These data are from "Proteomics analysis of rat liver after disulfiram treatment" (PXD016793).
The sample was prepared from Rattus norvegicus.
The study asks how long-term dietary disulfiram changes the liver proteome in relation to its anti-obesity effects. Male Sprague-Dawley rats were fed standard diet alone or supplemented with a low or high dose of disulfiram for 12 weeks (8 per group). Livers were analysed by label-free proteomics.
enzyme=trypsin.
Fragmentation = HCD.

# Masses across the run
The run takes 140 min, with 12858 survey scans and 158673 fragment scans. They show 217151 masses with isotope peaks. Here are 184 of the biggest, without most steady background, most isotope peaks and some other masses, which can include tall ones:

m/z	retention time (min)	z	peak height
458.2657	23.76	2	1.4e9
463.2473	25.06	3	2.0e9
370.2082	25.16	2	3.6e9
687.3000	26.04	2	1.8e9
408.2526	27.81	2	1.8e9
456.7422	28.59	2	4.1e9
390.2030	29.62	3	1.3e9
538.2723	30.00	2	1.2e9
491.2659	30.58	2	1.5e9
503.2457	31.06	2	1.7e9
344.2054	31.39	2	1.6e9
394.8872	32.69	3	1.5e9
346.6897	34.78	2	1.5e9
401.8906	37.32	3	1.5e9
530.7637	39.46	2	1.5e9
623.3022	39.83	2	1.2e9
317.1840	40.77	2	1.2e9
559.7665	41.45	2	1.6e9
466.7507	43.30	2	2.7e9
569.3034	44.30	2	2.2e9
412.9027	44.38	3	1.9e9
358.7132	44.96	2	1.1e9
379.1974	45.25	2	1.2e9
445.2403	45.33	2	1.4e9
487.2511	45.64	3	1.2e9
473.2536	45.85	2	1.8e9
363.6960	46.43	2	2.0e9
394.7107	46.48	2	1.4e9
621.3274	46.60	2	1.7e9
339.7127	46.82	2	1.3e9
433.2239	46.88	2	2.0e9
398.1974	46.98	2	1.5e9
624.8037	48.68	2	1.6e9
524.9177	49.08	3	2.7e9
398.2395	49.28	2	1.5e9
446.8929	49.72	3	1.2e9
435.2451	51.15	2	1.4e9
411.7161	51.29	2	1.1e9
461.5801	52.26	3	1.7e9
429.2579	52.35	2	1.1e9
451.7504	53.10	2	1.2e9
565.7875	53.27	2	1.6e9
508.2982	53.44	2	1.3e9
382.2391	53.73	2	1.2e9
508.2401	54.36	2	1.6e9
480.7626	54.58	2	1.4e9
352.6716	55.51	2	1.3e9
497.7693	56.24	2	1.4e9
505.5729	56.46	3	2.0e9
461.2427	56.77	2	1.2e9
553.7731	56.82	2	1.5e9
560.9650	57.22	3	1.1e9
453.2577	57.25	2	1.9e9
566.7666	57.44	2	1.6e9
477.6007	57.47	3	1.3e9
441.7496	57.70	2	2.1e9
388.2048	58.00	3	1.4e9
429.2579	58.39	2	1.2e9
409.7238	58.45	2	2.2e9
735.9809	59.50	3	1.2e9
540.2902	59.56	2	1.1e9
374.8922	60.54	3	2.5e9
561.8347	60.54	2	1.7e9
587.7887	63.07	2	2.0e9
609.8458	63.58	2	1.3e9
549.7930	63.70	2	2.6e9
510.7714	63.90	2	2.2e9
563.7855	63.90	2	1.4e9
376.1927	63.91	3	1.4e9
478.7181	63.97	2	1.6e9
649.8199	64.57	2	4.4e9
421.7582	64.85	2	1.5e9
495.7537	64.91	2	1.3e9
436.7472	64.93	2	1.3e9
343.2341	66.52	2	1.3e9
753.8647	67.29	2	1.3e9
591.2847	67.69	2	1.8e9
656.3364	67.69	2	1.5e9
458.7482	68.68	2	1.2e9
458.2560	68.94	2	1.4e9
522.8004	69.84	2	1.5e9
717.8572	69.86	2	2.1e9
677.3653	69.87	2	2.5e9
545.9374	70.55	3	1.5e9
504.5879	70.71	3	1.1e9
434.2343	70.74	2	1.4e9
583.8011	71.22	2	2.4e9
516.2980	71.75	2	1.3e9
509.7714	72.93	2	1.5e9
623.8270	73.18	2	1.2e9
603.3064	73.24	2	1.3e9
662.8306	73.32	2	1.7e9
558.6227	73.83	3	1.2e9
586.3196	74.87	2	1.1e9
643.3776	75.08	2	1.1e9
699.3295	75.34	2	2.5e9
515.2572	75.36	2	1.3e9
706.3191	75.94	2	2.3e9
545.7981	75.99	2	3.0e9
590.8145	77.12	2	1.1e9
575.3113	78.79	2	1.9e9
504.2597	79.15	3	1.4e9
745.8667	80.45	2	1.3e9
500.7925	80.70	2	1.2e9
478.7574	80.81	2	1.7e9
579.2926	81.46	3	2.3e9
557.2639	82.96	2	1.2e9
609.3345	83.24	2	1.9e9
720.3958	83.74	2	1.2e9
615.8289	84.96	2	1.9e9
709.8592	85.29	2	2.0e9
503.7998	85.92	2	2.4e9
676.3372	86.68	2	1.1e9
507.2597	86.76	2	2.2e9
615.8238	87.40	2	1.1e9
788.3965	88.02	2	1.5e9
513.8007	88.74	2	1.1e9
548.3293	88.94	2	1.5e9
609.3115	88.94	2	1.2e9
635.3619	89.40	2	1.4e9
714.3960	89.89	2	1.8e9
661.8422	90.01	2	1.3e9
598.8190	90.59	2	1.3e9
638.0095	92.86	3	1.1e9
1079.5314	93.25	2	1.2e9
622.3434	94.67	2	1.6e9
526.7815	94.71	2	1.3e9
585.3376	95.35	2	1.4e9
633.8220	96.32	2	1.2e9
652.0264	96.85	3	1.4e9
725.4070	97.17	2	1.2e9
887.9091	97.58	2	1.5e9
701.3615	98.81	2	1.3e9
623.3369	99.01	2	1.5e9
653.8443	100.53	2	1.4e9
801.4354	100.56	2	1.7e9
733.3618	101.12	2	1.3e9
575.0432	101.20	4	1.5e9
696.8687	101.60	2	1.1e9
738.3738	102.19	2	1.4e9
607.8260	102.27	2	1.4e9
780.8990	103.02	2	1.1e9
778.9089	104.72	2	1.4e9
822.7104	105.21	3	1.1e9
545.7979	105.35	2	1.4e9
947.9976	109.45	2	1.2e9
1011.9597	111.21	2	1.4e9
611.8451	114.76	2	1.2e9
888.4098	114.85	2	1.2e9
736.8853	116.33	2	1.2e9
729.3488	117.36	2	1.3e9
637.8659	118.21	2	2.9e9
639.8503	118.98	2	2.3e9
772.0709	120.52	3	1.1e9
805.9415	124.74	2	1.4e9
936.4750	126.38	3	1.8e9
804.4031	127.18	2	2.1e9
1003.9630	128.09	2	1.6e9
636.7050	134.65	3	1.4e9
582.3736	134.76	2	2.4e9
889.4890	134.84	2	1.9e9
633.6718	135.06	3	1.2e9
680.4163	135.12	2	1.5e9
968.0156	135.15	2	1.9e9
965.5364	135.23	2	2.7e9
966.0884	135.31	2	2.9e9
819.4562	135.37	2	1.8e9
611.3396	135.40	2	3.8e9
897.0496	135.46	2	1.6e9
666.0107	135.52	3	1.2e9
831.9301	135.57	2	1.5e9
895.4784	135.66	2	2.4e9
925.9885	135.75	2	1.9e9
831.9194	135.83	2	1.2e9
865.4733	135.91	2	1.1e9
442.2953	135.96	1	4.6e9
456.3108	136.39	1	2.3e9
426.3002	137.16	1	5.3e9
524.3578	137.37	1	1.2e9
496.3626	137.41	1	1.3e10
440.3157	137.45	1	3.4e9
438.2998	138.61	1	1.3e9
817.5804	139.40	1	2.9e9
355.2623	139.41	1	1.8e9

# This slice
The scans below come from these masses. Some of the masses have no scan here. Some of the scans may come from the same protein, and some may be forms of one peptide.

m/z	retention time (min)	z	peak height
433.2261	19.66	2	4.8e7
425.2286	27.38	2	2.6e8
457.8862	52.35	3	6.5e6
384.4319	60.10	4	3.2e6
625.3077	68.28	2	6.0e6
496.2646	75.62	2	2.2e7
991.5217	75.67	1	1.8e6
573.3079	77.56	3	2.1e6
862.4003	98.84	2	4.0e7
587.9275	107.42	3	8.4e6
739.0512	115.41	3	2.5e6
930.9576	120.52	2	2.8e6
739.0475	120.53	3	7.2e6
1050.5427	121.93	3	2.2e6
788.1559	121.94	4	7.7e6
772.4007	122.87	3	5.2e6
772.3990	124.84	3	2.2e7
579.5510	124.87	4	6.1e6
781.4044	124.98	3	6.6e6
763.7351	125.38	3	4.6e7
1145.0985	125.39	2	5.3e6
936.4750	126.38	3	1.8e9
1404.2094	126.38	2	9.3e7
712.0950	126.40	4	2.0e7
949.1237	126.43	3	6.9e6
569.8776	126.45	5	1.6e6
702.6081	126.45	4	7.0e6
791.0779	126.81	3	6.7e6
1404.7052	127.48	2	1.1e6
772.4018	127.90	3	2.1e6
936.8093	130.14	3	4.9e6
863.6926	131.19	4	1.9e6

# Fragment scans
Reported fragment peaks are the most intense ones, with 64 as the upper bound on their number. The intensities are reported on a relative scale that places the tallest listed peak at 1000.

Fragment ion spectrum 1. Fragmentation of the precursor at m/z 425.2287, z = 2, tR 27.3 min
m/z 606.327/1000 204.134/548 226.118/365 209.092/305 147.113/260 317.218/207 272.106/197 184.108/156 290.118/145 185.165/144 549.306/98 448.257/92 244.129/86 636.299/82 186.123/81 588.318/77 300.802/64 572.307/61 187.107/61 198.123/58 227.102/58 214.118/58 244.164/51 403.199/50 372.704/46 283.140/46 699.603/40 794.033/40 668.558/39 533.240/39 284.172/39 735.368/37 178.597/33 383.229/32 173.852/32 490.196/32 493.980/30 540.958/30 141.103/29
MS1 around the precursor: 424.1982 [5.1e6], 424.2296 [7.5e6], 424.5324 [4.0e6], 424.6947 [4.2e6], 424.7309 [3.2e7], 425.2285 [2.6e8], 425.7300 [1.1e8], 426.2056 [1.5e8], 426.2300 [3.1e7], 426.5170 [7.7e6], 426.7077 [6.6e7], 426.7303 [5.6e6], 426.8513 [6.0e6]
Fragment assignments:
147.113	y1
204.134	y2
317.218	y3
448.257	y4
549.306	y5
606.327	y6
244.129	b2
533.240	b5
186.123	y2-H2O
187.107	y2-NH3
588.318	y6-H2O
226.118	b2-H2O
227.102	b2-NH3
283.140	b3-H2O
272.106	GTM-H2O internal
290.118	GTM internal
403.199	GTML internal
Plausible peptides:
1) DKGTMLGK, 0.99
Source protein: Carbamoyl-phosphate synthase [ammonia], mitochondrial (Cps1, P07756)

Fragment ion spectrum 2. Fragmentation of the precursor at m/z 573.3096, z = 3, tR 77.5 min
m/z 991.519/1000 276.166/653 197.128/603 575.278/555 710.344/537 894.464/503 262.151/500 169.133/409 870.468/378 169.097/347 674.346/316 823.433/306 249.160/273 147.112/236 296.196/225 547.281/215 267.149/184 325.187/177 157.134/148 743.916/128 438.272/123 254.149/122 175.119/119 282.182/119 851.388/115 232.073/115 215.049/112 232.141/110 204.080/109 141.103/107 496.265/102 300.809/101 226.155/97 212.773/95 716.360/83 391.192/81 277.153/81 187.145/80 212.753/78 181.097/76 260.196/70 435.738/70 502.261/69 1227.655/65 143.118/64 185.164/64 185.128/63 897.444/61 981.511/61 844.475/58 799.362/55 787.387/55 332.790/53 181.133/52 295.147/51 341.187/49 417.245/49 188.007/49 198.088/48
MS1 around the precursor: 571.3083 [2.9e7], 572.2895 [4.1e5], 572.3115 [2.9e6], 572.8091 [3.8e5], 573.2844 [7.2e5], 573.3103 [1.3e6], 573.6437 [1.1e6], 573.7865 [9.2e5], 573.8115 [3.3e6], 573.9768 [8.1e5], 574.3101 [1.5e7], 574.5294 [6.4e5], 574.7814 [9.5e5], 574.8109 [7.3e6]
Fragment assignments:
175.119	y1
276.166	y2
391.192	y3
547.281	y5
710.344	y6
823.433	y7
894.464	y8
991.519	y9
496.265	y9^2
282.182	PAI internal
Plausible peptides:
1) LQEEKVPAIYGVDTR, 0.99
Source protein: Carbamoyl-phosphate synthase [ammonia], mitochondrial (Cps1, P07756)

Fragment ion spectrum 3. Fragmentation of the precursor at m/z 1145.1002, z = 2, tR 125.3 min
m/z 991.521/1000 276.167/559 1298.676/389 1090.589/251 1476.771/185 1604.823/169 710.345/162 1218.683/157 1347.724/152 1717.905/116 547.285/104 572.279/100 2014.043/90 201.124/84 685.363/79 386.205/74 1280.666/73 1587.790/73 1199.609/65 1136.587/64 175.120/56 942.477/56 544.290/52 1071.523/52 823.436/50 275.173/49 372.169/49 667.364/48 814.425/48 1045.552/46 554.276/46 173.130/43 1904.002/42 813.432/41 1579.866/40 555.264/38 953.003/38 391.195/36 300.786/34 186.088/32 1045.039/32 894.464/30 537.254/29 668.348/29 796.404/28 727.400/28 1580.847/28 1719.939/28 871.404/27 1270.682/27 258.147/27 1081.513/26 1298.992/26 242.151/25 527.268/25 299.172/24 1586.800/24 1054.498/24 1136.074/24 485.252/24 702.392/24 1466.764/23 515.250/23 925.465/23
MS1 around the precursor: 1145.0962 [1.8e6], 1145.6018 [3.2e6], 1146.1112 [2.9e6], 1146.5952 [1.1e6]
Against scan 2, the neutral mass is about 571.28 Da heavier. Recurring here: that scan's y1, y2, y3, y5, y6, y7, y8 and y9.
Fragment assignments:
175.120	y1
276.167	y2
391.195	y3
547.285	y5
710.345	y6
823.436	y7
894.464	y8
991.521	y9
1090.589	y10
1218.683	y11
1347.724	y12
1476.771	y13
1604.823	y14
1717.905	y15
1904.002	y16
1045.039	y18^2
201.124	b2
258.147	b3
386.205	b4
572.279	b5
685.363	b6
813.432	b7
942.477	b8
1071.523	b9
1199.609	b10
1298.676	b11
1466.764	b13
1579.866	b14
2014.043	b18
1586.800	y14-H2O
1587.790	y14-NH3
554.276	b5-H2O
555.264	b5-NH3
667.364	b6-H2O
668.348	b6-NH3
796.404	b7-NH3
1054.498	b9-NH3
1280.666	b11-H2O
173.130	a2
544.290	a5
1270.682	a11
1136.074	p-H2O^2
1136.587	p-NH3^2
186.088	GQ internal
242.151	LQ internal
299.172	LGQ internal
372.169	GQW internal
485.252	LGQW internal
515.250	QEEK internal
Plausible peptides:
1) SLGQWLQEEKVPAIYGVDTR, 0.99
Source protein: Carbamoyl-phosphate synthase [ammonia], mitochondrial (Cps1, P07756)

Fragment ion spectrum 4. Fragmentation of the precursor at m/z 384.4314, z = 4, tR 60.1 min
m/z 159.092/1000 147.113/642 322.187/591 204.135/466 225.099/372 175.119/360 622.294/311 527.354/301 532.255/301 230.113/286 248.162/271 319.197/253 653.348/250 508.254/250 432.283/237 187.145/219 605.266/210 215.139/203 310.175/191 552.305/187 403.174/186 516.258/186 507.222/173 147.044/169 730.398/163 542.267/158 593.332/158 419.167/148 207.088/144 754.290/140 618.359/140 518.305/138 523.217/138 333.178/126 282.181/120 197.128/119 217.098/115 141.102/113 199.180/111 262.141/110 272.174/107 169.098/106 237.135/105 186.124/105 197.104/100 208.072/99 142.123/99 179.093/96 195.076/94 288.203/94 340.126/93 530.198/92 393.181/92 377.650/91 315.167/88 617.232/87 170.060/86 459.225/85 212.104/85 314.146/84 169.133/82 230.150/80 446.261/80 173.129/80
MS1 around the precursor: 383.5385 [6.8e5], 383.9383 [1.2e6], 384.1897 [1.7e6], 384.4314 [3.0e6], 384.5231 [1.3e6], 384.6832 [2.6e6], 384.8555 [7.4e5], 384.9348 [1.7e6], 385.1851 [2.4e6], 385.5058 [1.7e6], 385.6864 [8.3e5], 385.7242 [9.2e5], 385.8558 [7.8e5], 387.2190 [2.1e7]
Fragment assignments:
147.113	y1
248.162	y2
319.197	y3
432.283	y4
618.359	y5
230.150	y2-H2O
508.254	y8-NH3^2
340.126	SHD internal
530.198	HDYN internal
159.092	imm W
Plausible peptides:
1) YSHDYNHWLATK, 0.85
2) none of these, 0.15
Source protein: Carbamoyl-phosphate synthase [ammonia], mitochondrial (Cps1, P07756)

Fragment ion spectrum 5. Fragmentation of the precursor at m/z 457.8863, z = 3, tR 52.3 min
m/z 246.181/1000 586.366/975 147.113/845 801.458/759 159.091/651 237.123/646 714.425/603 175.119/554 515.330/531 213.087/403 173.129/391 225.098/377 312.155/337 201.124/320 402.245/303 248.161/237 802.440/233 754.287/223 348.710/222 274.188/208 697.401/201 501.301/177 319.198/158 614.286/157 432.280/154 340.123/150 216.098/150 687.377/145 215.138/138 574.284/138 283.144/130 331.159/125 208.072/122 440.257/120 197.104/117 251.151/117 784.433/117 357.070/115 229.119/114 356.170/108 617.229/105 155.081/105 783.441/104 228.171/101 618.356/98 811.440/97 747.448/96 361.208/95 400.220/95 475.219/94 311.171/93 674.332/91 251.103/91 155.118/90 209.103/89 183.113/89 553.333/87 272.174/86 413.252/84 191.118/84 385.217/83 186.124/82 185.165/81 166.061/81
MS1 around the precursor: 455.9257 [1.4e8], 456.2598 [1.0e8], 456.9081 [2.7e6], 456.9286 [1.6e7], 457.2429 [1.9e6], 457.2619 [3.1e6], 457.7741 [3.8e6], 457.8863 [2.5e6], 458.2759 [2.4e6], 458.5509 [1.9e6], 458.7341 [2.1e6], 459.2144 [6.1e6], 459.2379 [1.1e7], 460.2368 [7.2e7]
Relative to scan 4, this peptide measures about 163.06 Da lighter. The peaks in common include scan 4's y1, y2, y3, y4 and y5.
Fragment assignments:
147.113	y1
248.161	y2
319.198	y3
432.280	y4
618.356	y5
574.284	y9^2
225.098	b2
340.123	b3
617.229	b5
754.287	b6
197.104	a2
159.091	imm W
Plausible peptides:
1) SHDYNHWLATK, 0.99
Source protein: Carbamoyl-phosphate synthase [ammonia], mitochondrial (Cps1, P07756)

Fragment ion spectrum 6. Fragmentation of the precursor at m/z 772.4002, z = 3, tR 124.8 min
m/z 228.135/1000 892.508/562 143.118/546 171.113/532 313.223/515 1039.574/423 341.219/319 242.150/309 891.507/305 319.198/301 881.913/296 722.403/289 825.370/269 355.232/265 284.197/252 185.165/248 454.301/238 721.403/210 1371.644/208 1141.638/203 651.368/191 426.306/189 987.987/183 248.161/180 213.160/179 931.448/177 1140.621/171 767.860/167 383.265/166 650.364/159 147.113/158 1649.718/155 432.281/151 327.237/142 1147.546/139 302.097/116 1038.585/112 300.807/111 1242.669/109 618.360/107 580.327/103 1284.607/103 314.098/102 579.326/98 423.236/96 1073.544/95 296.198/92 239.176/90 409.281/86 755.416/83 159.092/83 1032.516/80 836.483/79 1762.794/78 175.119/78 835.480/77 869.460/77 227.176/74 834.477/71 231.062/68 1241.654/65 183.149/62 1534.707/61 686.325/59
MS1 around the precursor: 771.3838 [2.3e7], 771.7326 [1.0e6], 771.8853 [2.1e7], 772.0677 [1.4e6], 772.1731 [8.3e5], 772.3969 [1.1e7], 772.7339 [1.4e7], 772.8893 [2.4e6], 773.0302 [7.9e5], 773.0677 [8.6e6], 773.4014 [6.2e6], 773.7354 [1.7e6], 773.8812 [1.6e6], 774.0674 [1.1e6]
Relative to scan 4, this peptide measures about 780.48 Da heavier. Recurring here: scan 4's y1, y2, y3, y4 and y5.
Fragment assignments:
147.113	y1
248.161	y2
319.198	y3
432.281	y4
618.360	y5
755.416	y6
869.460	y7
1032.516	y8
1147.546	y9
1284.607	y10
1371.644	y11
686.325	y11^2
1534.707	y12
767.860	y12^2
1649.718	y13
825.370	y13^2
1762.794	y14
881.913	y14^2
931.448	y15^2
987.987	y16^2
171.113	b2
228.135	b3
341.219	b4
454.301	b5
143.118	a2
313.223	a4
426.306	a5
185.165	LV-CO internal
213.160	LV internal
227.176	LL internal
242.150	AGL internal
284.197	GLL internal
355.232	AGLL internal
383.265	GLLV internal
159.092	imm W
Plausible peptides:
1) VAGLLVLN[+0.9840]YSHDYNHWLATK, 0.99
Source protein: Carbamoyl-phosphate synthase [ammonia], mitochondrial (Cps1, P07756)

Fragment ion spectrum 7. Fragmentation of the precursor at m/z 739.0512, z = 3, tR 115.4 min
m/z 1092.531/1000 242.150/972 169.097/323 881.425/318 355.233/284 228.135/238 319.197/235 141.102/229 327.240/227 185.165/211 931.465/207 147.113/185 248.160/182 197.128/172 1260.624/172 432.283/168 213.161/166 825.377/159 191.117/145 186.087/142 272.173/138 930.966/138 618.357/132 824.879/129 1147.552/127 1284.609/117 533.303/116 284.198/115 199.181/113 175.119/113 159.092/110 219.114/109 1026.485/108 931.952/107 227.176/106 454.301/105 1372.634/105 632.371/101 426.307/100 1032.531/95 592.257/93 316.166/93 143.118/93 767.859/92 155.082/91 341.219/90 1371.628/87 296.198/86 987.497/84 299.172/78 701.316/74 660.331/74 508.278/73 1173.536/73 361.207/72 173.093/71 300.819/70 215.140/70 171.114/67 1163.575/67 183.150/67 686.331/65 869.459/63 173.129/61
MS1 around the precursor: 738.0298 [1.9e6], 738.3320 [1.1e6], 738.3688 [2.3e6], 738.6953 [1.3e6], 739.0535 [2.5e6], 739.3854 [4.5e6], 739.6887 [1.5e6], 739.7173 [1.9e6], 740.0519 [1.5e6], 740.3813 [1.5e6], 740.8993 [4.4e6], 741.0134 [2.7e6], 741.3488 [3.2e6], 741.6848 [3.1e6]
Relative to scan 4, the neutral mass is about 680.44 Da heavier. Shared peaks include scan 4's y1, y2, y3, y4 and y5.
Fragment assignments:
147.113	y1
248.160	y2
319.197	y3
432.283	y4
618.357	y5
869.459	y7
1032.531	y8
1147.552	y9
1284.609	y10
686.331	y11^2
767.859	y12^2
824.879	y13^2
881.425	y14^2
987.497	y16^2
242.150	b3
355.233	b4
454.301	b5
327.240	a4
426.307	a5
284.198	GLL internal
159.092	imm W
825.377	y13^2 iso1
Plausible peptides:
1) AGLLVLNYSHDYNHWLATK, 0.99
Source protein: Carbamoyl-phosphate synthase [ammonia], mitochondrial (Cps1, P07756)

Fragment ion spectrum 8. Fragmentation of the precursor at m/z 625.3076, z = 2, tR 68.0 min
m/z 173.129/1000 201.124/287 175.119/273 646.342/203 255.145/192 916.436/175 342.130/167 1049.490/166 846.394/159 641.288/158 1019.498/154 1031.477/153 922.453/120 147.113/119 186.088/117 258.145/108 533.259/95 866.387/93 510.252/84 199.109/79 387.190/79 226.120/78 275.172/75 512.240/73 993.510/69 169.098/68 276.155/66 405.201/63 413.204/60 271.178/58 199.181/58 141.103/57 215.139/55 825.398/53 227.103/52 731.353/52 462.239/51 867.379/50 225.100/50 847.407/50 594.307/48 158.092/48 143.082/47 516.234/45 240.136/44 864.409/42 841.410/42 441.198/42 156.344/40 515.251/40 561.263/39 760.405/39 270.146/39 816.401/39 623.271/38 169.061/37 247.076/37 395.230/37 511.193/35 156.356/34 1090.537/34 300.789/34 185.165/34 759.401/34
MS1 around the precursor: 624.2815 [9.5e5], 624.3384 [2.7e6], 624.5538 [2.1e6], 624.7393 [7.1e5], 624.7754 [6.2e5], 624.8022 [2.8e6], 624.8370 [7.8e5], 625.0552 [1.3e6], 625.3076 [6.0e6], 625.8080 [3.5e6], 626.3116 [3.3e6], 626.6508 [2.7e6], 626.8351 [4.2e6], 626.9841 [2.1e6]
Relative to scan 3, this peptide measures about 1039.59 Da lighter. Shared peaks include that scan's b2 and b3. Shifted by that mass: that scan's y16 to 864.409 (y6 here).
Fragment assignments:
147.113	y1
276.155	y2
405.201	y3
533.259	y4
646.342	y5
864.409	y6
1049.490	y8
201.124	b2
258.145	b3
387.190	y3-H2O
515.251	y4-H2O
516.234	y4-NH3
846.394	y6-H2O
1031.477	y8-H2O
240.136	b3-H2O
173.129	a2
158.092	GQ-CO internal
186.088	GQ internal
Plausible peptides:
1) SLGQW[+31.9898]LQEEK, 0.90
Source protein: Carbamoyl-phosphate synthase [ammonia], mitochondrial (Cps1, P07756)

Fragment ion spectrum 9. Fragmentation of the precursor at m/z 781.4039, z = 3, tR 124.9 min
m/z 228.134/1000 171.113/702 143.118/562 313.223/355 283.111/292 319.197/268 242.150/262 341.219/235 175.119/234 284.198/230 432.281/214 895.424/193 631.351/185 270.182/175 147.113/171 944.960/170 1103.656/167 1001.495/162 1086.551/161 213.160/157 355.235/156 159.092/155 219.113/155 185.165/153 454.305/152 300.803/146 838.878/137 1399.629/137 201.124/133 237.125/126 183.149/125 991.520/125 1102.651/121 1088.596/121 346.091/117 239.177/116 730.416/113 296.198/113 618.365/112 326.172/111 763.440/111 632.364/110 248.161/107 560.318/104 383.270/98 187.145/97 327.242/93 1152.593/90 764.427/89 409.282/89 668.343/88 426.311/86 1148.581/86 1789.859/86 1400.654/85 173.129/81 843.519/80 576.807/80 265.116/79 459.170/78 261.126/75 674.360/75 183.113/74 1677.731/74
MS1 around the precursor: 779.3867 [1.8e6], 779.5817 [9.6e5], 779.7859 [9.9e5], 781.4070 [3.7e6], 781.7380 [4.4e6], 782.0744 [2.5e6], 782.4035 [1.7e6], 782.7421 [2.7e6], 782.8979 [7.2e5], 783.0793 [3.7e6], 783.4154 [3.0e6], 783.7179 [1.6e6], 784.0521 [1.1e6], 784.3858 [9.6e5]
Relative to scan 6, this peptide measures about 27.01 Da heavier. The peaks in common include scan 6's b3, b4, b5, y1, y2, y3, y4 and y5. Moved by the same mass, divided by the ion's charge: that scan's y13^2 to 838.878, y14^2 to 895.424, y15^2 to 944.960, y16^2 to 1001.495.
Fragment assignments:
147.113	y1
248.161	y2
319.197	y3
432.281	y4
618.365	y5
1399.629	y11
838.878	y13^2
1789.859	y14
895.424	y14^2
944.960	y15^2
1001.495	y16^2
1086.551	y18^2
171.113	b2
228.134	b3
341.219	b4
454.305	b5
143.118	a2
313.223	a4
426.311	a5
185.165	LV-CO internal
213.160	LV internal
242.150	AGL internal
284.198	GLL internal
355.235	AGLL internal
159.092	imm W
Plausible peptides:
1) VAGLLVLNYS[+27.9949]HDYNHWLATK, 0.80
2) none of these, 0.20
Source protein: Carbamoyl-phosphate synthase [ammonia], mitochondrial (Cps1, P07756), if the peptide is right

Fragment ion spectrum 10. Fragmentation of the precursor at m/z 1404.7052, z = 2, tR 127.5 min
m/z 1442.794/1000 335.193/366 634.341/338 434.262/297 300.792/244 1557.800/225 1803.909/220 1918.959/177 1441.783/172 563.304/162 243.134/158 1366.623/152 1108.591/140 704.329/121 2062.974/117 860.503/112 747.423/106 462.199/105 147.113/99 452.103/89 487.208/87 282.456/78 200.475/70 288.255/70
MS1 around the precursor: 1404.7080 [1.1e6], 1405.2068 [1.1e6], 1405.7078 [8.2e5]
Fragment assignments:
147.113	y1
335.193	y3
434.262	y4
563.304	y5
634.341	y6
747.423	y7
860.503	y8
1442.794	y13
1557.800	y14
1918.959	y17
243.134	b2
704.329	b6
1366.623	b12
462.199	FEGQ internal
Plausible peptides:
1) IEFEGQSVDFVDPNKQN[+0.9840]LIAEVSTK, 0.55
2) IEFEGQSVDFVDPN[+0.9840]KQNLIAEVSTK, 0.30
3) IEFEGQSVDFVDPNKQ[+0.9840]NLIAEVSTK, 0.10
Same sequence; the site is what is uncertain.
Source protein: Carbamoyl-phosphate synthase [ammonia], mitochondrial (Cps1, P07756)

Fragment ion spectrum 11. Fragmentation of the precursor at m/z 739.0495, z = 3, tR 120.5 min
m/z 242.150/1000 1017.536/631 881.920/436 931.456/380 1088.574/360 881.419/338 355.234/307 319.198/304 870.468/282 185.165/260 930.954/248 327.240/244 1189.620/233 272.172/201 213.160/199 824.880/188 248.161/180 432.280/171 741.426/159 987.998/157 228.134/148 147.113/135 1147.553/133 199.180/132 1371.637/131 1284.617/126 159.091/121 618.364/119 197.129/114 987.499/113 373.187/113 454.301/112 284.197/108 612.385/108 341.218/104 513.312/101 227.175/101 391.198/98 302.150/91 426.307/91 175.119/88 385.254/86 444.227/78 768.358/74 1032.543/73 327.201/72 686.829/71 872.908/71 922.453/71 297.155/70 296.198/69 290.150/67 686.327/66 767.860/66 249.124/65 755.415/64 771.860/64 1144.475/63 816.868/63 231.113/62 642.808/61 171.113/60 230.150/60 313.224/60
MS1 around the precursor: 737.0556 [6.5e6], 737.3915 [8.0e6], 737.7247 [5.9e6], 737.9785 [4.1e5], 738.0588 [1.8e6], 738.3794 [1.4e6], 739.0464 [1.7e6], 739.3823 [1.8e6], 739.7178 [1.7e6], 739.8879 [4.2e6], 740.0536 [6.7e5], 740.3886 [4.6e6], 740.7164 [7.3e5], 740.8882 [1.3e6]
The same precursor as scan 7, but 5 min later. Recurring here: that scan's y5, y9, y10, y11^2, y12^2, y13^2, y14^2 and y16^2.
Fragment assignments:
147.113	y1
248.161	y2
319.198	y3
432.280	y4
618.364	y5
755.415	y6
1147.553	y9
1284.617	y10
642.808	y10^2
1371.637	y11
686.327	y11^2
767.860	y12^2
824.880	y13^2
881.419	y14^2
930.954	y15^2
987.499	y16^2
242.150	b3
355.234	b4
454.301	b5
230.150	y2-H2O
872.908	y14-NH3^2
922.453	y15-NH3^2
327.240	a4
426.307	a5
171.113	GL internal
185.165	LV-CO internal
199.180	LL-CO internal
213.160	LV internal
227.175	LL internal
228.134	LN internal
284.197	GLL internal
327.201	VLN internal
391.198	LNY internal
159.091	imm W
686.829	y11^2 iso1
768.358	y12^2 iso1
881.920	y14^2 iso1
931.456	y15^2 iso1
987.998	y16^2 iso1
Plausible peptides:
1) AGLLVLNYSHDYNHWLATK, 0.99
Source protein: Carbamoyl-phosphate synthase [ammonia], mitochondrial (Cps1, P07756)

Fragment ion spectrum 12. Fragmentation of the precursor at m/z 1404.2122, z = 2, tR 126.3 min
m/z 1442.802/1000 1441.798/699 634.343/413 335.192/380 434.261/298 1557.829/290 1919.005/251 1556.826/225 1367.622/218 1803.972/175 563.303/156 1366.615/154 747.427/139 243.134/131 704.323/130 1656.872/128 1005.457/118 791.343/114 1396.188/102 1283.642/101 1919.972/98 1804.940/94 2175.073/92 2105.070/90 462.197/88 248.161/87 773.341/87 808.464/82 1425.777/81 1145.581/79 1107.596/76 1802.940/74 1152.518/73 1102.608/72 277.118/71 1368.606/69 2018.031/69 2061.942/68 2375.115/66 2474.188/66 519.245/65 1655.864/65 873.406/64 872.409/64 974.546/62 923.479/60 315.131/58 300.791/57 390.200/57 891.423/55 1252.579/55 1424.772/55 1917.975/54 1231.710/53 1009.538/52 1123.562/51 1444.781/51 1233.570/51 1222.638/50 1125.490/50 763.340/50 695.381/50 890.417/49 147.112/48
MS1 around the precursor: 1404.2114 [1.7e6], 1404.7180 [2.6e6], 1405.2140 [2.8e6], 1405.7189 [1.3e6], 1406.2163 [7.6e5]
Fragment assignments:
147.112	y1
248.161	y2
335.192	y3
434.261	y4
563.303	y5
634.343	y6
747.427	y7
974.546	y9
1102.608	y10
1441.798	y13
1556.826	y14
1802.940	y16
1917.975	y17
243.134	b2
390.200	b3
519.245	b4
704.323	b6
791.343	b7
890.417	b8
1005.457	b9
1152.518	b10
1366.615	b12
1424.772	y13-NH3
773.341	b7-H2O
872.409	b8-H2O
873.406	b8-NH3
1233.570	b11-H2O
277.118	EF internal
315.131	EGQ internal
462.197	FEGQ internal
695.381	PNKQNL internal
891.423	b8 iso1
1367.622	b12 iso1
1425.777	y13-NH3 iso1
1442.802	y13 iso1
1557.829	y14 iso1
Plausible peptides:
1) IEFEGQSVDFVDPNKQNLIAEVSTK, 0.99
Source protein: Carbamoyl-phosphate synthase [ammonia], mitochondrial (Cps1, P07756)

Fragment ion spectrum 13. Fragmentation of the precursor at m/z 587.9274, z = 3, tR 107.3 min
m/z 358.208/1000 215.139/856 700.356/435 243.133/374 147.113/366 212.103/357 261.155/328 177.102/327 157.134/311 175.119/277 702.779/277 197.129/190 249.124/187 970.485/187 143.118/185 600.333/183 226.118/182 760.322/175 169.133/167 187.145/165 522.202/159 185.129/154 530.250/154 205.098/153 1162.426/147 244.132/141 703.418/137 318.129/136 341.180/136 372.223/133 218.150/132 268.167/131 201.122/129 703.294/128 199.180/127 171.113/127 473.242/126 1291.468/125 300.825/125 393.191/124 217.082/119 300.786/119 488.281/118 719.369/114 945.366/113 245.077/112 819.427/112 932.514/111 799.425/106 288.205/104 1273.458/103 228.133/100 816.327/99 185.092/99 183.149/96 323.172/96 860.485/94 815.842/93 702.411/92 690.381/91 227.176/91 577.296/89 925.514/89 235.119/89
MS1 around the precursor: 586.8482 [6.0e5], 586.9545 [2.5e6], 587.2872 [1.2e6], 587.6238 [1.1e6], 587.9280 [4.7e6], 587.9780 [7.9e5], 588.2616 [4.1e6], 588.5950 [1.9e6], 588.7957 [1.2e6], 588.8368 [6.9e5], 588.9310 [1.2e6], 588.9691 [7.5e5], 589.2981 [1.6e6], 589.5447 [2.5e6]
Fragment assignments:
147.113	y1
261.155	y2
358.208	y3
719.369	y6
760.322	y13^2
243.133	b2
244.132	y2-NH3
341.180	y3-NH3
815.842	y14-H2O^2
816.327	y14-NH3^2
215.139	a2
Plausible peptides:
1) IEFEGQSVDFVDPNK plus a calcium ion in place of two protons (+37.947 Da), site not determined, 0.40
2) none of these, 0.60
Source protein: Carbamoyl-phosphate synthase [ammonia], mitochondrial (Cps1, P07756), if the peptide is right

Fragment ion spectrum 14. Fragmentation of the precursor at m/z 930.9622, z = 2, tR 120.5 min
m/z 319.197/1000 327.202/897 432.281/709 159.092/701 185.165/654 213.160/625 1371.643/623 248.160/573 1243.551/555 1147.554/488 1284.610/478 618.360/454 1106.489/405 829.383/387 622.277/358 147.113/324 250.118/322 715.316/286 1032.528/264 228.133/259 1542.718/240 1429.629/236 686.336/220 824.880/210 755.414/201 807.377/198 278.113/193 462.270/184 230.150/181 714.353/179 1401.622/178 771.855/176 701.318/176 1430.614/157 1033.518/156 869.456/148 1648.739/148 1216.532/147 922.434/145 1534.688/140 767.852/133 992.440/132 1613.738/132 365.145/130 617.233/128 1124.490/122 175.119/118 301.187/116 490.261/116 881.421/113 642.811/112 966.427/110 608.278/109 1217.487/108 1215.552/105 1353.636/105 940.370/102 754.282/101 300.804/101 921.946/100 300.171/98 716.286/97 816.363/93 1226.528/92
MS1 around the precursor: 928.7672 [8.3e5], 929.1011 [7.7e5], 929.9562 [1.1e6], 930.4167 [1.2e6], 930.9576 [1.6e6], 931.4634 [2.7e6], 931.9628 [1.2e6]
Against scan 4, this peptide measures about 326.21 Da heavier. Recurring here: scan 4's y1, y2, y3, y4 and y5.
Fragment assignments:
147.113	y1
248.160	y2
319.197	y3
432.281	y4
618.360	y5
755.414	y6
869.456	y7
1032.528	y8
1147.554	y9
1284.610	y10
642.811	y10^2
1371.643	y11
686.336	y11^2
1534.688	y12
767.852	y12^2
1648.739	y13
824.880	y13^2
881.421	y14^2
213.160	b2
327.202	b3
490.261	b4
714.353	b6
829.383	b7
992.440	b8
1106.489	b9
1243.551	b10
622.277	b10^2
1429.629	b11
715.316	b11^2
1542.718	b12
771.855	b12^2
1613.738	b13
807.377	b13^2
230.150	y2-H2O
301.187	y3-H2O
1353.636	y11-H2O
816.363	y13-NH3^2
1226.528	b10-NH3
185.165	a2
462.270	a4
1215.552	a10
1401.622	a11
921.946	p-H2O^2
922.434	p-NH3^2
228.133	LN internal
250.118	NY-CO internal
278.113	NY internal
300.171	WL internal
365.145	NYS internal
159.092	imm W
Plausible peptides:
1) VLNYSHDYNHWLATK, 0.90
Source protein: Carbamoyl-phosphate synthase [ammonia], mitochondrial (Cps1, P07756)

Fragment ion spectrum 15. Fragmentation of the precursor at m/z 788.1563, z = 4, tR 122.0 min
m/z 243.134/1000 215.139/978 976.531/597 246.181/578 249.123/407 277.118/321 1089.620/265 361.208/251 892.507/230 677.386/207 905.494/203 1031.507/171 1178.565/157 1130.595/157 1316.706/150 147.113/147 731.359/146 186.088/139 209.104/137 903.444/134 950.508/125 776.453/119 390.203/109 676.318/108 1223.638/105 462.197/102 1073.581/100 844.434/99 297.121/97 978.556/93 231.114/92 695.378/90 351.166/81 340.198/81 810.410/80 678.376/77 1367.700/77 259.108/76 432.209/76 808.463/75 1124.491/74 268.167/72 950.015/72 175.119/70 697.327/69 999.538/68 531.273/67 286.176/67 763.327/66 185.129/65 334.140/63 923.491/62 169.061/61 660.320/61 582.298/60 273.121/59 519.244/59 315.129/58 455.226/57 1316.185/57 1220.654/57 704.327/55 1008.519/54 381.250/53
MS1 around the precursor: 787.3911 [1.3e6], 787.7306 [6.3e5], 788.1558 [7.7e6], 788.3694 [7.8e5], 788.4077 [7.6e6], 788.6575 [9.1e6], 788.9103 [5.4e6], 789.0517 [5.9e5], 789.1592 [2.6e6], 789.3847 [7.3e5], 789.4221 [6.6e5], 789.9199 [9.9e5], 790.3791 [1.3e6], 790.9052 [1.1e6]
Relative to scan 12, this peptide measures about 342.19 Da heavier. The peaks in common include that scan's b2, b3, b4, b6 and y1. Shifted by that mass: that scan's y3 to 677.386 (y6 here), y4 to 776.453 (y7 here), y5 to 905.494 (y8 here), y6 to 976.531 (y9 here), y7 to 1089.620 (y10 here).
Fragment assignments:
147.113	y1
246.181	y2
361.208	y3
677.386	y6
776.453	y7
905.494	y8
976.531	y9
1089.620	y10
892.507	y16^2
950.015	y17^2
999.538	y18^2
1130.595	y20^2
1223.638	y22^2
1316.185	y24^2
243.134	b2
390.203	b3
519.244	b4
704.327	b6
1178.565	b21-H2O^2
215.139	a2
185.129	IA internal
186.088	GQ internal
249.123	EF-CO internal
259.108	EF-H2O internal
273.121	GQS internal
277.118	EF internal
297.121	EGQ-H2O internal
315.129	EGQ internal
334.140	FEG internal
340.198	PNK internal
432.209	STKD internal
455.226	DPNK internal
462.197	FEGQ internal
582.298	PNKQN internal
Plausible peptides:
1) IEFEGQSVDFVDPNKQNLIAEVSTKDVK, 0.99
Source protein: Carbamoyl-phosphate synthase [ammonia], mitochondrial (Cps1, P07756)

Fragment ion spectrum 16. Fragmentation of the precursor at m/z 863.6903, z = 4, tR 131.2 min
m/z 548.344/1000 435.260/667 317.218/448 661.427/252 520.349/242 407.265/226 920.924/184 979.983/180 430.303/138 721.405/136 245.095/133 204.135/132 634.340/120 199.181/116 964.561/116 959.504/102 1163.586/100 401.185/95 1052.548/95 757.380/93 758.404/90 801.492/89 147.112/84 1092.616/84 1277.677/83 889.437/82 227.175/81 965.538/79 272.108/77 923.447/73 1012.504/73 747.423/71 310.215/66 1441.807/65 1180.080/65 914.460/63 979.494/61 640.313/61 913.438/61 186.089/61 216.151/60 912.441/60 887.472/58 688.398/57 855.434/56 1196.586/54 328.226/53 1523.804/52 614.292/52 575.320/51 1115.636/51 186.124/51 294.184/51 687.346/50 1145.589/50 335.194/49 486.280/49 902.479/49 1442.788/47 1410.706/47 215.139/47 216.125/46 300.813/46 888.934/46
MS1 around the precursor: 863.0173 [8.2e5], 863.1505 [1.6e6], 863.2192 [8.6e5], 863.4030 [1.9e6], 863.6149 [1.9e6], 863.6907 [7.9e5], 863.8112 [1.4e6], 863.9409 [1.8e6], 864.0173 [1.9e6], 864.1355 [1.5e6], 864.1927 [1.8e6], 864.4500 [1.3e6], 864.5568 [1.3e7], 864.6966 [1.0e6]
Fragment assignments:
147.112	y1
335.194	y3
634.340	y6
747.423	y7
1441.807	y13
721.405	y13^2
959.504	y17^2
1052.548	y19^2
887.472	b8
1163.586	b10
272.108	b3-H2O
Plausible peptides:
1) GTMLGK[+57.0215]IEFEGQSVDFVDPNKQNLIAEVSTK, 0.30
2) none of these, 0.70
Source protein: Carbamoyl-phosphate synthase [ammonia], mitochondrial (Cps1, P07756), if the peptide is right

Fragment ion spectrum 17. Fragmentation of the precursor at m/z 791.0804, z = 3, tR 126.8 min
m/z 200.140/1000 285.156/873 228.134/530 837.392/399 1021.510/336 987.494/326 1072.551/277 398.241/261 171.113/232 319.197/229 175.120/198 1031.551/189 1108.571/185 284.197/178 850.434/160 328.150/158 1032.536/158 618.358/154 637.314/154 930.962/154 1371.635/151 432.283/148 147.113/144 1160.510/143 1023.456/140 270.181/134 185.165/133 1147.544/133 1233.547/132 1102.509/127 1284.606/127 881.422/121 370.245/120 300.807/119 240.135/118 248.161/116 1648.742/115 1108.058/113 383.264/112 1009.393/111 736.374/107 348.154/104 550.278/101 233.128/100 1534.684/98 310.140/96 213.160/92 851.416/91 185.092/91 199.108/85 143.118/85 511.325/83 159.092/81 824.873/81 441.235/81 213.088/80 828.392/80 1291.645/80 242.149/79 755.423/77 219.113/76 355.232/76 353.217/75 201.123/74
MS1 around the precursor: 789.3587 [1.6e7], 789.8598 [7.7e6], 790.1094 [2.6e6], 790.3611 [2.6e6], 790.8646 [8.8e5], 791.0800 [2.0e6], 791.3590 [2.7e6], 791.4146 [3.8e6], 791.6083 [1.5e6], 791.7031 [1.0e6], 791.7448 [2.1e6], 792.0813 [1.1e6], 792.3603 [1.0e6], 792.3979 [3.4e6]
Against scan 6, the neutral mass is about 56.04 Da heavier. Recurring here: scan 6's y4, y5, y6, y8, y9, y10, y11 and y12.
Fragment assignments:
147.113	y1
248.161	y2
319.197	y3
432.283	y4
618.358	y5
755.423	y6
1032.536	y8
1147.544	y9
1284.606	y10
1371.635	y11
1534.684	y12
1648.742	y13
824.873	y13^2
881.422	y14^2
930.962	y15^2
987.494	y16^2
1072.551	y18^2
1108.058	y19^2
228.134	b2
285.156	b3
398.241	b4
511.325	b5
200.140	a2
370.245	a4
143.118	GL-CO internal
171.113	GL internal
185.165	LV-CO internal
213.160	LV internal
242.149	AGL internal
284.197	GLL internal
355.232	AGLL internal
383.264	GLLV internal
159.092	imm W
Plausible peptides:
1) [+57.0215]-VAGLLVLNYSHDYNHWLATK, 0.80
2) none of these, 0.20
Source protein: Carbamoyl-phosphate synthase [ammonia], mitochondrial (Cps1, P07756), if the peptide is right

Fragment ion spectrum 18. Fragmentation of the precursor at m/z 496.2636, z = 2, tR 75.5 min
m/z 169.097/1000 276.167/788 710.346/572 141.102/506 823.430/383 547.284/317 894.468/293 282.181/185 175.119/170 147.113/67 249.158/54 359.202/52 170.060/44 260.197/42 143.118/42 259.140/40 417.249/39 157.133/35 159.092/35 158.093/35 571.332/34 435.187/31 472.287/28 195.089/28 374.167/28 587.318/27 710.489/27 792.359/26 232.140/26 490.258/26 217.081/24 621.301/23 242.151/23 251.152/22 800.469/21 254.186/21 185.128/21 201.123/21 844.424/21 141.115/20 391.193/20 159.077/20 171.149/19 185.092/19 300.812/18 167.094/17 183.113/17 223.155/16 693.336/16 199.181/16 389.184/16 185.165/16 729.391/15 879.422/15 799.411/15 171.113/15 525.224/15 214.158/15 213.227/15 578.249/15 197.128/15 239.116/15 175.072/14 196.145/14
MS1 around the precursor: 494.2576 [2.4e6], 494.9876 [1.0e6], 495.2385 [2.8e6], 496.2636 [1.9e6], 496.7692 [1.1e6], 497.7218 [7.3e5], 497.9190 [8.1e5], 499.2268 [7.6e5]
Relative to scan 2, the neutral mass is about 726.39 Da lighter. The peaks in common include scan 2's y1, y2, y3, y5, y6, y7 and y8.
Fragment assignments:
175.119	y1
276.167	y2
391.193	y3
490.258	y4
547.284	y5
710.346	y6
823.430	y7
894.468	y8
169.097	b2
282.181	b3
158.093	y1-NH3
259.140	y2-NH3
374.167	y3-NH3
141.102	a2
254.186	a3
157.133	AI-CO internal
185.128	AI internal
217.081	DT internal
435.187	YGVD internal
Plausible peptides:
1) PAIYGVDTR, 0.99
Source protein: Carbamoyl-phosphate synthase [ammonia], mitochondrial (Cps1, P07756)

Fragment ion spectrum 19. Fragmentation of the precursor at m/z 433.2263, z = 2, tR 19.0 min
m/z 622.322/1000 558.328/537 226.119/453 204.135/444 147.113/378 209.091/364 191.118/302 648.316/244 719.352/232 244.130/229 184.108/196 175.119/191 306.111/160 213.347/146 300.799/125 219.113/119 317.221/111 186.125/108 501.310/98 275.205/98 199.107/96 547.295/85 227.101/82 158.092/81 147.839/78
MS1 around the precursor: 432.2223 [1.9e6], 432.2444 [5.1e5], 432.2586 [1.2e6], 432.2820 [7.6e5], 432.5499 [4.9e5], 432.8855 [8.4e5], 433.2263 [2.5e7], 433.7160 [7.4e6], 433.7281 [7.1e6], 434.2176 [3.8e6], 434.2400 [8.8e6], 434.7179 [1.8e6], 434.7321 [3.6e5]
Relative to scan 1, this peptide measures about 16.00 Da heavier. The peaks in common include scan 1's b2, y1, y2 and y3. Moved by the same mass: that scan's y6 to 622.322.
Fragment assignments:
147.113	y1
204.135	y2
317.221	y3
622.322	y6
244.130	b2
719.352	b7
186.125	y2-H2O
547.295	y5-H2O
558.328	y6-CH4SO
226.119	b2-H2O
227.101	b2-NH3
306.111	GTM[+15.9949] internal
Plausible peptides:
1) DKGTM[+15.9949]LGK, 0.95
Source protein: Carbamoyl-phosphate synthase [ammonia], mitochondrial (Cps1, P07756)

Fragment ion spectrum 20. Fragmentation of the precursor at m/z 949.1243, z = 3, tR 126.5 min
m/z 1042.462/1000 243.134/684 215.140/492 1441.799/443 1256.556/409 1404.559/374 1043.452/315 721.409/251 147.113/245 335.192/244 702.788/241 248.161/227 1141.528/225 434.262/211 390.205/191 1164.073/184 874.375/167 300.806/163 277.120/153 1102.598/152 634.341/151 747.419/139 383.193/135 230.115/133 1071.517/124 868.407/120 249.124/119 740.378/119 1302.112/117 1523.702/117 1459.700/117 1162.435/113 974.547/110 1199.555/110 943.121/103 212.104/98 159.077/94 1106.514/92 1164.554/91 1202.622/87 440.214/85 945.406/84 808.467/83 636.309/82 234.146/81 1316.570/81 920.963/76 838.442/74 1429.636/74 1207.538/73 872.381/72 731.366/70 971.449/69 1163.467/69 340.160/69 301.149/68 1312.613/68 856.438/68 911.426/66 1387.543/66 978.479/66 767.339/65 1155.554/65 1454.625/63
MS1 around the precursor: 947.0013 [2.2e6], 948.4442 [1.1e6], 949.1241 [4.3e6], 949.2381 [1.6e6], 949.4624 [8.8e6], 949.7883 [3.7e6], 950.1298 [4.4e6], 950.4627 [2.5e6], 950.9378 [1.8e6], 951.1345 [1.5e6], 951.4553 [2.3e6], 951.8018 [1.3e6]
Compared with scan 12, the neutral mass is about 37.94 Da heavier. Shared peaks include scan 12's y2, y3, y4, y6, y7, y9, y10 and y13. Moved by the same mass: that scan's b12 to 1404.559.
Fragment assignments:
147.113	y1
248.161	y2
335.192	y3
434.262	y4
634.341	y6
747.419	y7
974.547	y9
1102.598	y10
1441.799	y13
721.409	y13^2
920.963	y16^2
978.479	y17^2
1071.517	y19^2
1164.073	y21^2
1302.112	y23^2
911.426	y24^3
243.134	b2
390.205	b3
1404.559	b12
872.381	b15^2
1106.514	b19^2
1155.554	y21-NH3^2
1387.543	b12-NH3
215.140	a2
943.121	p-H2O^3
212.104	PN internal
249.124	EF-CO internal
277.120	EF internal
Plausible peptides:
1) IEFEGQSVDFVDPNKQNLIAEVSTK, carrying a calcium ion in place of two protons (+37.947 Da) at an undetermined site, 0.90
Source protein: Carbamoyl-phosphate synthase [ammonia], mitochondrial (Cps1, P07756)

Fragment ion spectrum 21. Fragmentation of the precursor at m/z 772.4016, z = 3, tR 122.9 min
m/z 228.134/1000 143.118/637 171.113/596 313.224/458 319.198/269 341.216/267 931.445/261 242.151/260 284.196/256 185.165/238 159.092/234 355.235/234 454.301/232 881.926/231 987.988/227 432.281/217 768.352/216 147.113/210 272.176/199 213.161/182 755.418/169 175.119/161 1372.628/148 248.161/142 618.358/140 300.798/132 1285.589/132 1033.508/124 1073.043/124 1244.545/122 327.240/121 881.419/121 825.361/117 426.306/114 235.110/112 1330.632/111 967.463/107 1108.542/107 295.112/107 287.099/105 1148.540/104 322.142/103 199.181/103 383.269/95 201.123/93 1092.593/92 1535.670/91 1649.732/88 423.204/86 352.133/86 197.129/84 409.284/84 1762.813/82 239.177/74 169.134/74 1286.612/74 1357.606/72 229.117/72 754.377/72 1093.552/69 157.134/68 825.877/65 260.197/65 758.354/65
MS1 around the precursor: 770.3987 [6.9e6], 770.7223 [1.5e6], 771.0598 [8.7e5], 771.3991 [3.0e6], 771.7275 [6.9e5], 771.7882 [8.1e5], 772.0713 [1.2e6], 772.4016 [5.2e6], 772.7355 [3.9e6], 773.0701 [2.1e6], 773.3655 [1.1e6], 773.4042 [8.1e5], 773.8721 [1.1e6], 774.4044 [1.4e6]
The same precursor as scan 6, but 2 min earlier. A modification may sit on another residue here, which would move the fragments between the two sites. The peaks in common include that scan's y4, y5, y6, y13, y13^2, y14, y15^2 and y16^2.
Fragment assignments:
147.113	y1
248.161	y2
319.198	y3
432.281	y4
618.358	y5
755.418	y6
1033.508	y8
1148.540	y9
1285.589	y10
1372.628	y11
1535.670	y12
768.352	y12^2
1649.732	y13
825.361	y13^2
1762.813	y14
931.445	y15^2
987.988	y16^2
1073.043	y18^2
171.113	b2
228.134	b3
341.216	b4
454.301	b5
143.118	a2
313.224	a4
426.306	a5
185.165	LV-CO internal
213.161	LV internal
242.151	AGL internal
284.196	GLL internal
355.235	AGLL internal
159.092	imm W
Plausible peptides:
1) VAGLLVLNYSHDYN[+0.9840]HWLATK, 0.98
Source protein: Carbamoyl-phosphate synthase [ammonia], mitochondrial (Cps1, P07756)

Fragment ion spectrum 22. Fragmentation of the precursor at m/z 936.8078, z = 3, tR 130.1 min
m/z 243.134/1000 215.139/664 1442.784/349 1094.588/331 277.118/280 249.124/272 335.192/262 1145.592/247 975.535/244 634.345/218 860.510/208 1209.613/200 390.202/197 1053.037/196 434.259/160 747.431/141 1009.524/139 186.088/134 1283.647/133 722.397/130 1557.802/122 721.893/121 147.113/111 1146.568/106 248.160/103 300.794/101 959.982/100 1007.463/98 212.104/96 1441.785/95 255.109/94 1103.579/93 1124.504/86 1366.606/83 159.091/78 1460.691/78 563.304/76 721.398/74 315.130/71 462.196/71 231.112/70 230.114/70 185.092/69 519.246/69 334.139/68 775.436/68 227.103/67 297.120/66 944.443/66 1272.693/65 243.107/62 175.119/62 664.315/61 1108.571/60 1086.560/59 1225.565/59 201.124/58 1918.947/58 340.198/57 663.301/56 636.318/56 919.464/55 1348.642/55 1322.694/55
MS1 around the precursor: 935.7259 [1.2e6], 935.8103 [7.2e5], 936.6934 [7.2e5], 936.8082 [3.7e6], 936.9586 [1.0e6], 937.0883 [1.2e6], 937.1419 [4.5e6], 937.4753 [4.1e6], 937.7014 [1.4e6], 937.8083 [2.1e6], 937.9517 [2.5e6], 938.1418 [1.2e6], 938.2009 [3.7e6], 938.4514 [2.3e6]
Compared with scan 12, the neutral mass is about 0.99 Da heavier. Shared peaks include scan 12's b12, y1, y2, y3, y4, y5, y6 and y7. Shifted by that mass: that scan's y9 to 975.535, y10 to 1103.579, y13 to 1442.784, y14 to 1557.802, y17 to 1918.947.
Fragment assignments:
147.113	y1
248.160	y2
335.192	y3
434.259	y4
563.304	y5
634.345	y6
747.431	y7
860.510	y8
975.535	y9
1103.579	y10
1442.784	y13
721.893	y13^2
1557.802	y14
1918.947	y17
959.982	y17^2
1009.524	y18^2
1053.037	y19^2
1145.592	y21^2
1283.647	y23^2
243.134	b2
390.202	b3
519.246	b4
1366.606	b12
1086.560	y10-NH3
1108.571	y20-NH3^2
215.139	a2
186.088	GQ internal
212.104	PN internal
249.124	EF-CO internal
277.118	EF internal
297.120	EGQ-H2O internal
315.130	EGQ internal
334.139	FEG internal
340.198	PNK internal
462.196	FEGQ internal
722.397	y13^2 iso1
Plausible peptides:
1) IEFEGQSVDFVDPNKQN[+0.9840]LIAEVSTK, 0.98
Source protein: Carbamoyl-phosphate synthase [ammonia], mitochondrial (Cps1, P07756)

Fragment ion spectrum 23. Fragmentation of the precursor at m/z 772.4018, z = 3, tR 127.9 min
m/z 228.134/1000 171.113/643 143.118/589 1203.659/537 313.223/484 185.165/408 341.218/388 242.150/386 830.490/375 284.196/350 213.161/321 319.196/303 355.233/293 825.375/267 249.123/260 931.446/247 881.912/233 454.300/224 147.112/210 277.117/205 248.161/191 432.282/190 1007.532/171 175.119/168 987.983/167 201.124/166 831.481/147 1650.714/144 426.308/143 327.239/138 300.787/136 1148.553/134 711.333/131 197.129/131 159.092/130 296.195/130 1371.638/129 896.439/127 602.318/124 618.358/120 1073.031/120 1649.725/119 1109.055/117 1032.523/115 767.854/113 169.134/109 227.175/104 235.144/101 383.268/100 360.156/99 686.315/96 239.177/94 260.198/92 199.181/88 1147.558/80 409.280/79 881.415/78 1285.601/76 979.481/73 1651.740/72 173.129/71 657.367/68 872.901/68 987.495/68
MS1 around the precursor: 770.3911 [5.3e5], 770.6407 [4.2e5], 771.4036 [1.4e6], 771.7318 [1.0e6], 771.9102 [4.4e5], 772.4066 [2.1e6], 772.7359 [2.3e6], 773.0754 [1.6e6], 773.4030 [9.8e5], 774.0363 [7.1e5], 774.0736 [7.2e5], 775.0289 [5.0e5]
The same precursor as scan 21, but 5 min later. A modification may sit on another residue here, which would move the fragments between the two sites. The peaks in common include scan 21's y3, y4, y5, y13, y13^2, y15^2, y16^2 and y18^2.
Fragment assignments:
147.112	y1
248.161	y2
319.196	y3
432.282	y4
618.358	y5
1032.523	y8
1147.558	y9
1371.638	y11
686.315	y11^2
767.854	y12^2
1649.725	y13
825.375	y13^2
881.912	y14^2
931.446	y15^2
987.983	y16^2
1073.031	y18^2
171.113	b2
228.134	b3
341.218	b4
454.300	b5
872.901	y14-H2O^2
979.481	y16-NH3^2
143.118	a2
313.223	a4
426.308	a5
185.165	LV-CO internal
199.181	LL-CO internal
213.161	LV internal
227.175	LL internal
242.150	AGL internal
284.196	GLL internal
355.233	AGLL internal
159.092	imm W
Plausible peptides:
1) VAGLLVLN[+0.9840]YSHDYNHWLATK, 0.99
Source protein: Carbamoyl-phosphate synthase [ammonia], mitochondrial (Cps1, P07756)

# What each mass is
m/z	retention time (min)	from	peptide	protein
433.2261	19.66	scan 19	DKGTM[+15.9949]LGK	Cps1
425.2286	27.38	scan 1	DKGTMLGK	Cps1
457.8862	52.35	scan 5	SHDYNHWLATK	Cps1
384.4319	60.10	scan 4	YSHDYNHWLATK	Cps1
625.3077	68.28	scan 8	SLGQW[+31.9898]LQEEK	Cps1
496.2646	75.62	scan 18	PAIYGVDTR	Cps1
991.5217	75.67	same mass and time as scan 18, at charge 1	PAIYGVDTR	Cps1
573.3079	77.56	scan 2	LQEEKVPAIYGVDTR	Cps1
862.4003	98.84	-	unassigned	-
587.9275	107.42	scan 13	IEFEGQSVDFVDPNK + a calcium ion in place of two protons (+37.947 Da) (site open) (only a guess)	Cps1, if the peptide is right
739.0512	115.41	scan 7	AGLLVLNYSHDYNHWLATK	Cps1
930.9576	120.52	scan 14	VLNYSHDYNHWLATK	Cps1
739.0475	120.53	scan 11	AGLLVLNYSHDYNHWLATK	Cps1
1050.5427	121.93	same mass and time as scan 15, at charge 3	IEFEGQSVDFVDPNKQNLIAEVSTKDVK	Cps1
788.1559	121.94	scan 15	IEFEGQSVDFVDPNKQNLIAEVSTKDVK	Cps1
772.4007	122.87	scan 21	VAGLLVLNYSHDYN[+0.9840]HWLATK	Cps1
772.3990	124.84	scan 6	VAGLLVLN[+0.9840]YSHDYNHWLATK	Cps1
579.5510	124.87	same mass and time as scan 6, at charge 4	VAGLLVLN[+0.9840]YSHDYNHWLATK	Cps1
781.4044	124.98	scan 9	VAGLLVLNYS[+27.9949]HDYNHWLATK (uncertain)	Cps1, if the peptide is right
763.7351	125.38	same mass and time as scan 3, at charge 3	SLGQWLQEEKVPAIYGVDTR	Cps1
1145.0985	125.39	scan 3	SLGQWLQEEKVPAIYGVDTR	Cps1
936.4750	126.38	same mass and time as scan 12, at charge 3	IEFEGQSVDFVDPNKQNLIAEVSTK	Cps1
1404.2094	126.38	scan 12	IEFEGQSVDFVDPNKQNLIAEVSTK	Cps1
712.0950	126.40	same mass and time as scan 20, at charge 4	IEFEGQSVDFVDPNKQNLIAEVSTK, carrying a calcium ion in place of two protons (+37.947 Da) at an undetermined site	Cps1
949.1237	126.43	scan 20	IEFEGQSVDFVDPNKQNLIAEVSTK and a calcium ion in place of two protons (+37.947 Da), position not fixed by the fragments	Cps1
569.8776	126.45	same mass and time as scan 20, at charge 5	IEFEGQSVDFVDPNKQNLIAEVSTK + a calcium ion in place of two protons (+37.947 Da) (site open)	Cps1
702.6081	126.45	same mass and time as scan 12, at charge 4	IEFEGQSVDFVDPNKQNLIAEVSTK	Cps1
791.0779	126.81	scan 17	[+57.0215]-VAGLLVLNYSHDYNHWLATK (uncertain)	Cps1, if the peptide is right
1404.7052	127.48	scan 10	IEFEGQSVDFVDPNKQN[+0.9840]LIAEVSTK (site uncertain)	Cps1
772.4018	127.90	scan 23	VAGLLVLN[+0.9840]YSHDYNHWLATK	Cps1
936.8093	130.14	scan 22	IEFEGQSVDFVDPNKQN[+0.9840]LIAEVSTK	Cps1
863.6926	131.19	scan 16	GTMLGK[+57.0215]IEFEGQSVDFVDPNKQNLIAEVSTK (only a guess)	Cps1, if the peptide is right

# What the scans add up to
- Scans 1, 2, 3, 4, 5, 6, 7, 8, 10, 11, 12, 14, 15, 18, 19, 20, 21, 22 and 23: 12 peptides of Carbamoyl-phosphate synthase [ammonia], mitochondrial (Cps1, P07756). These scans cover residues 128-167 and 175-210 of its 1500 residues. Scans 9, 13, 16 and 17 may belong here too.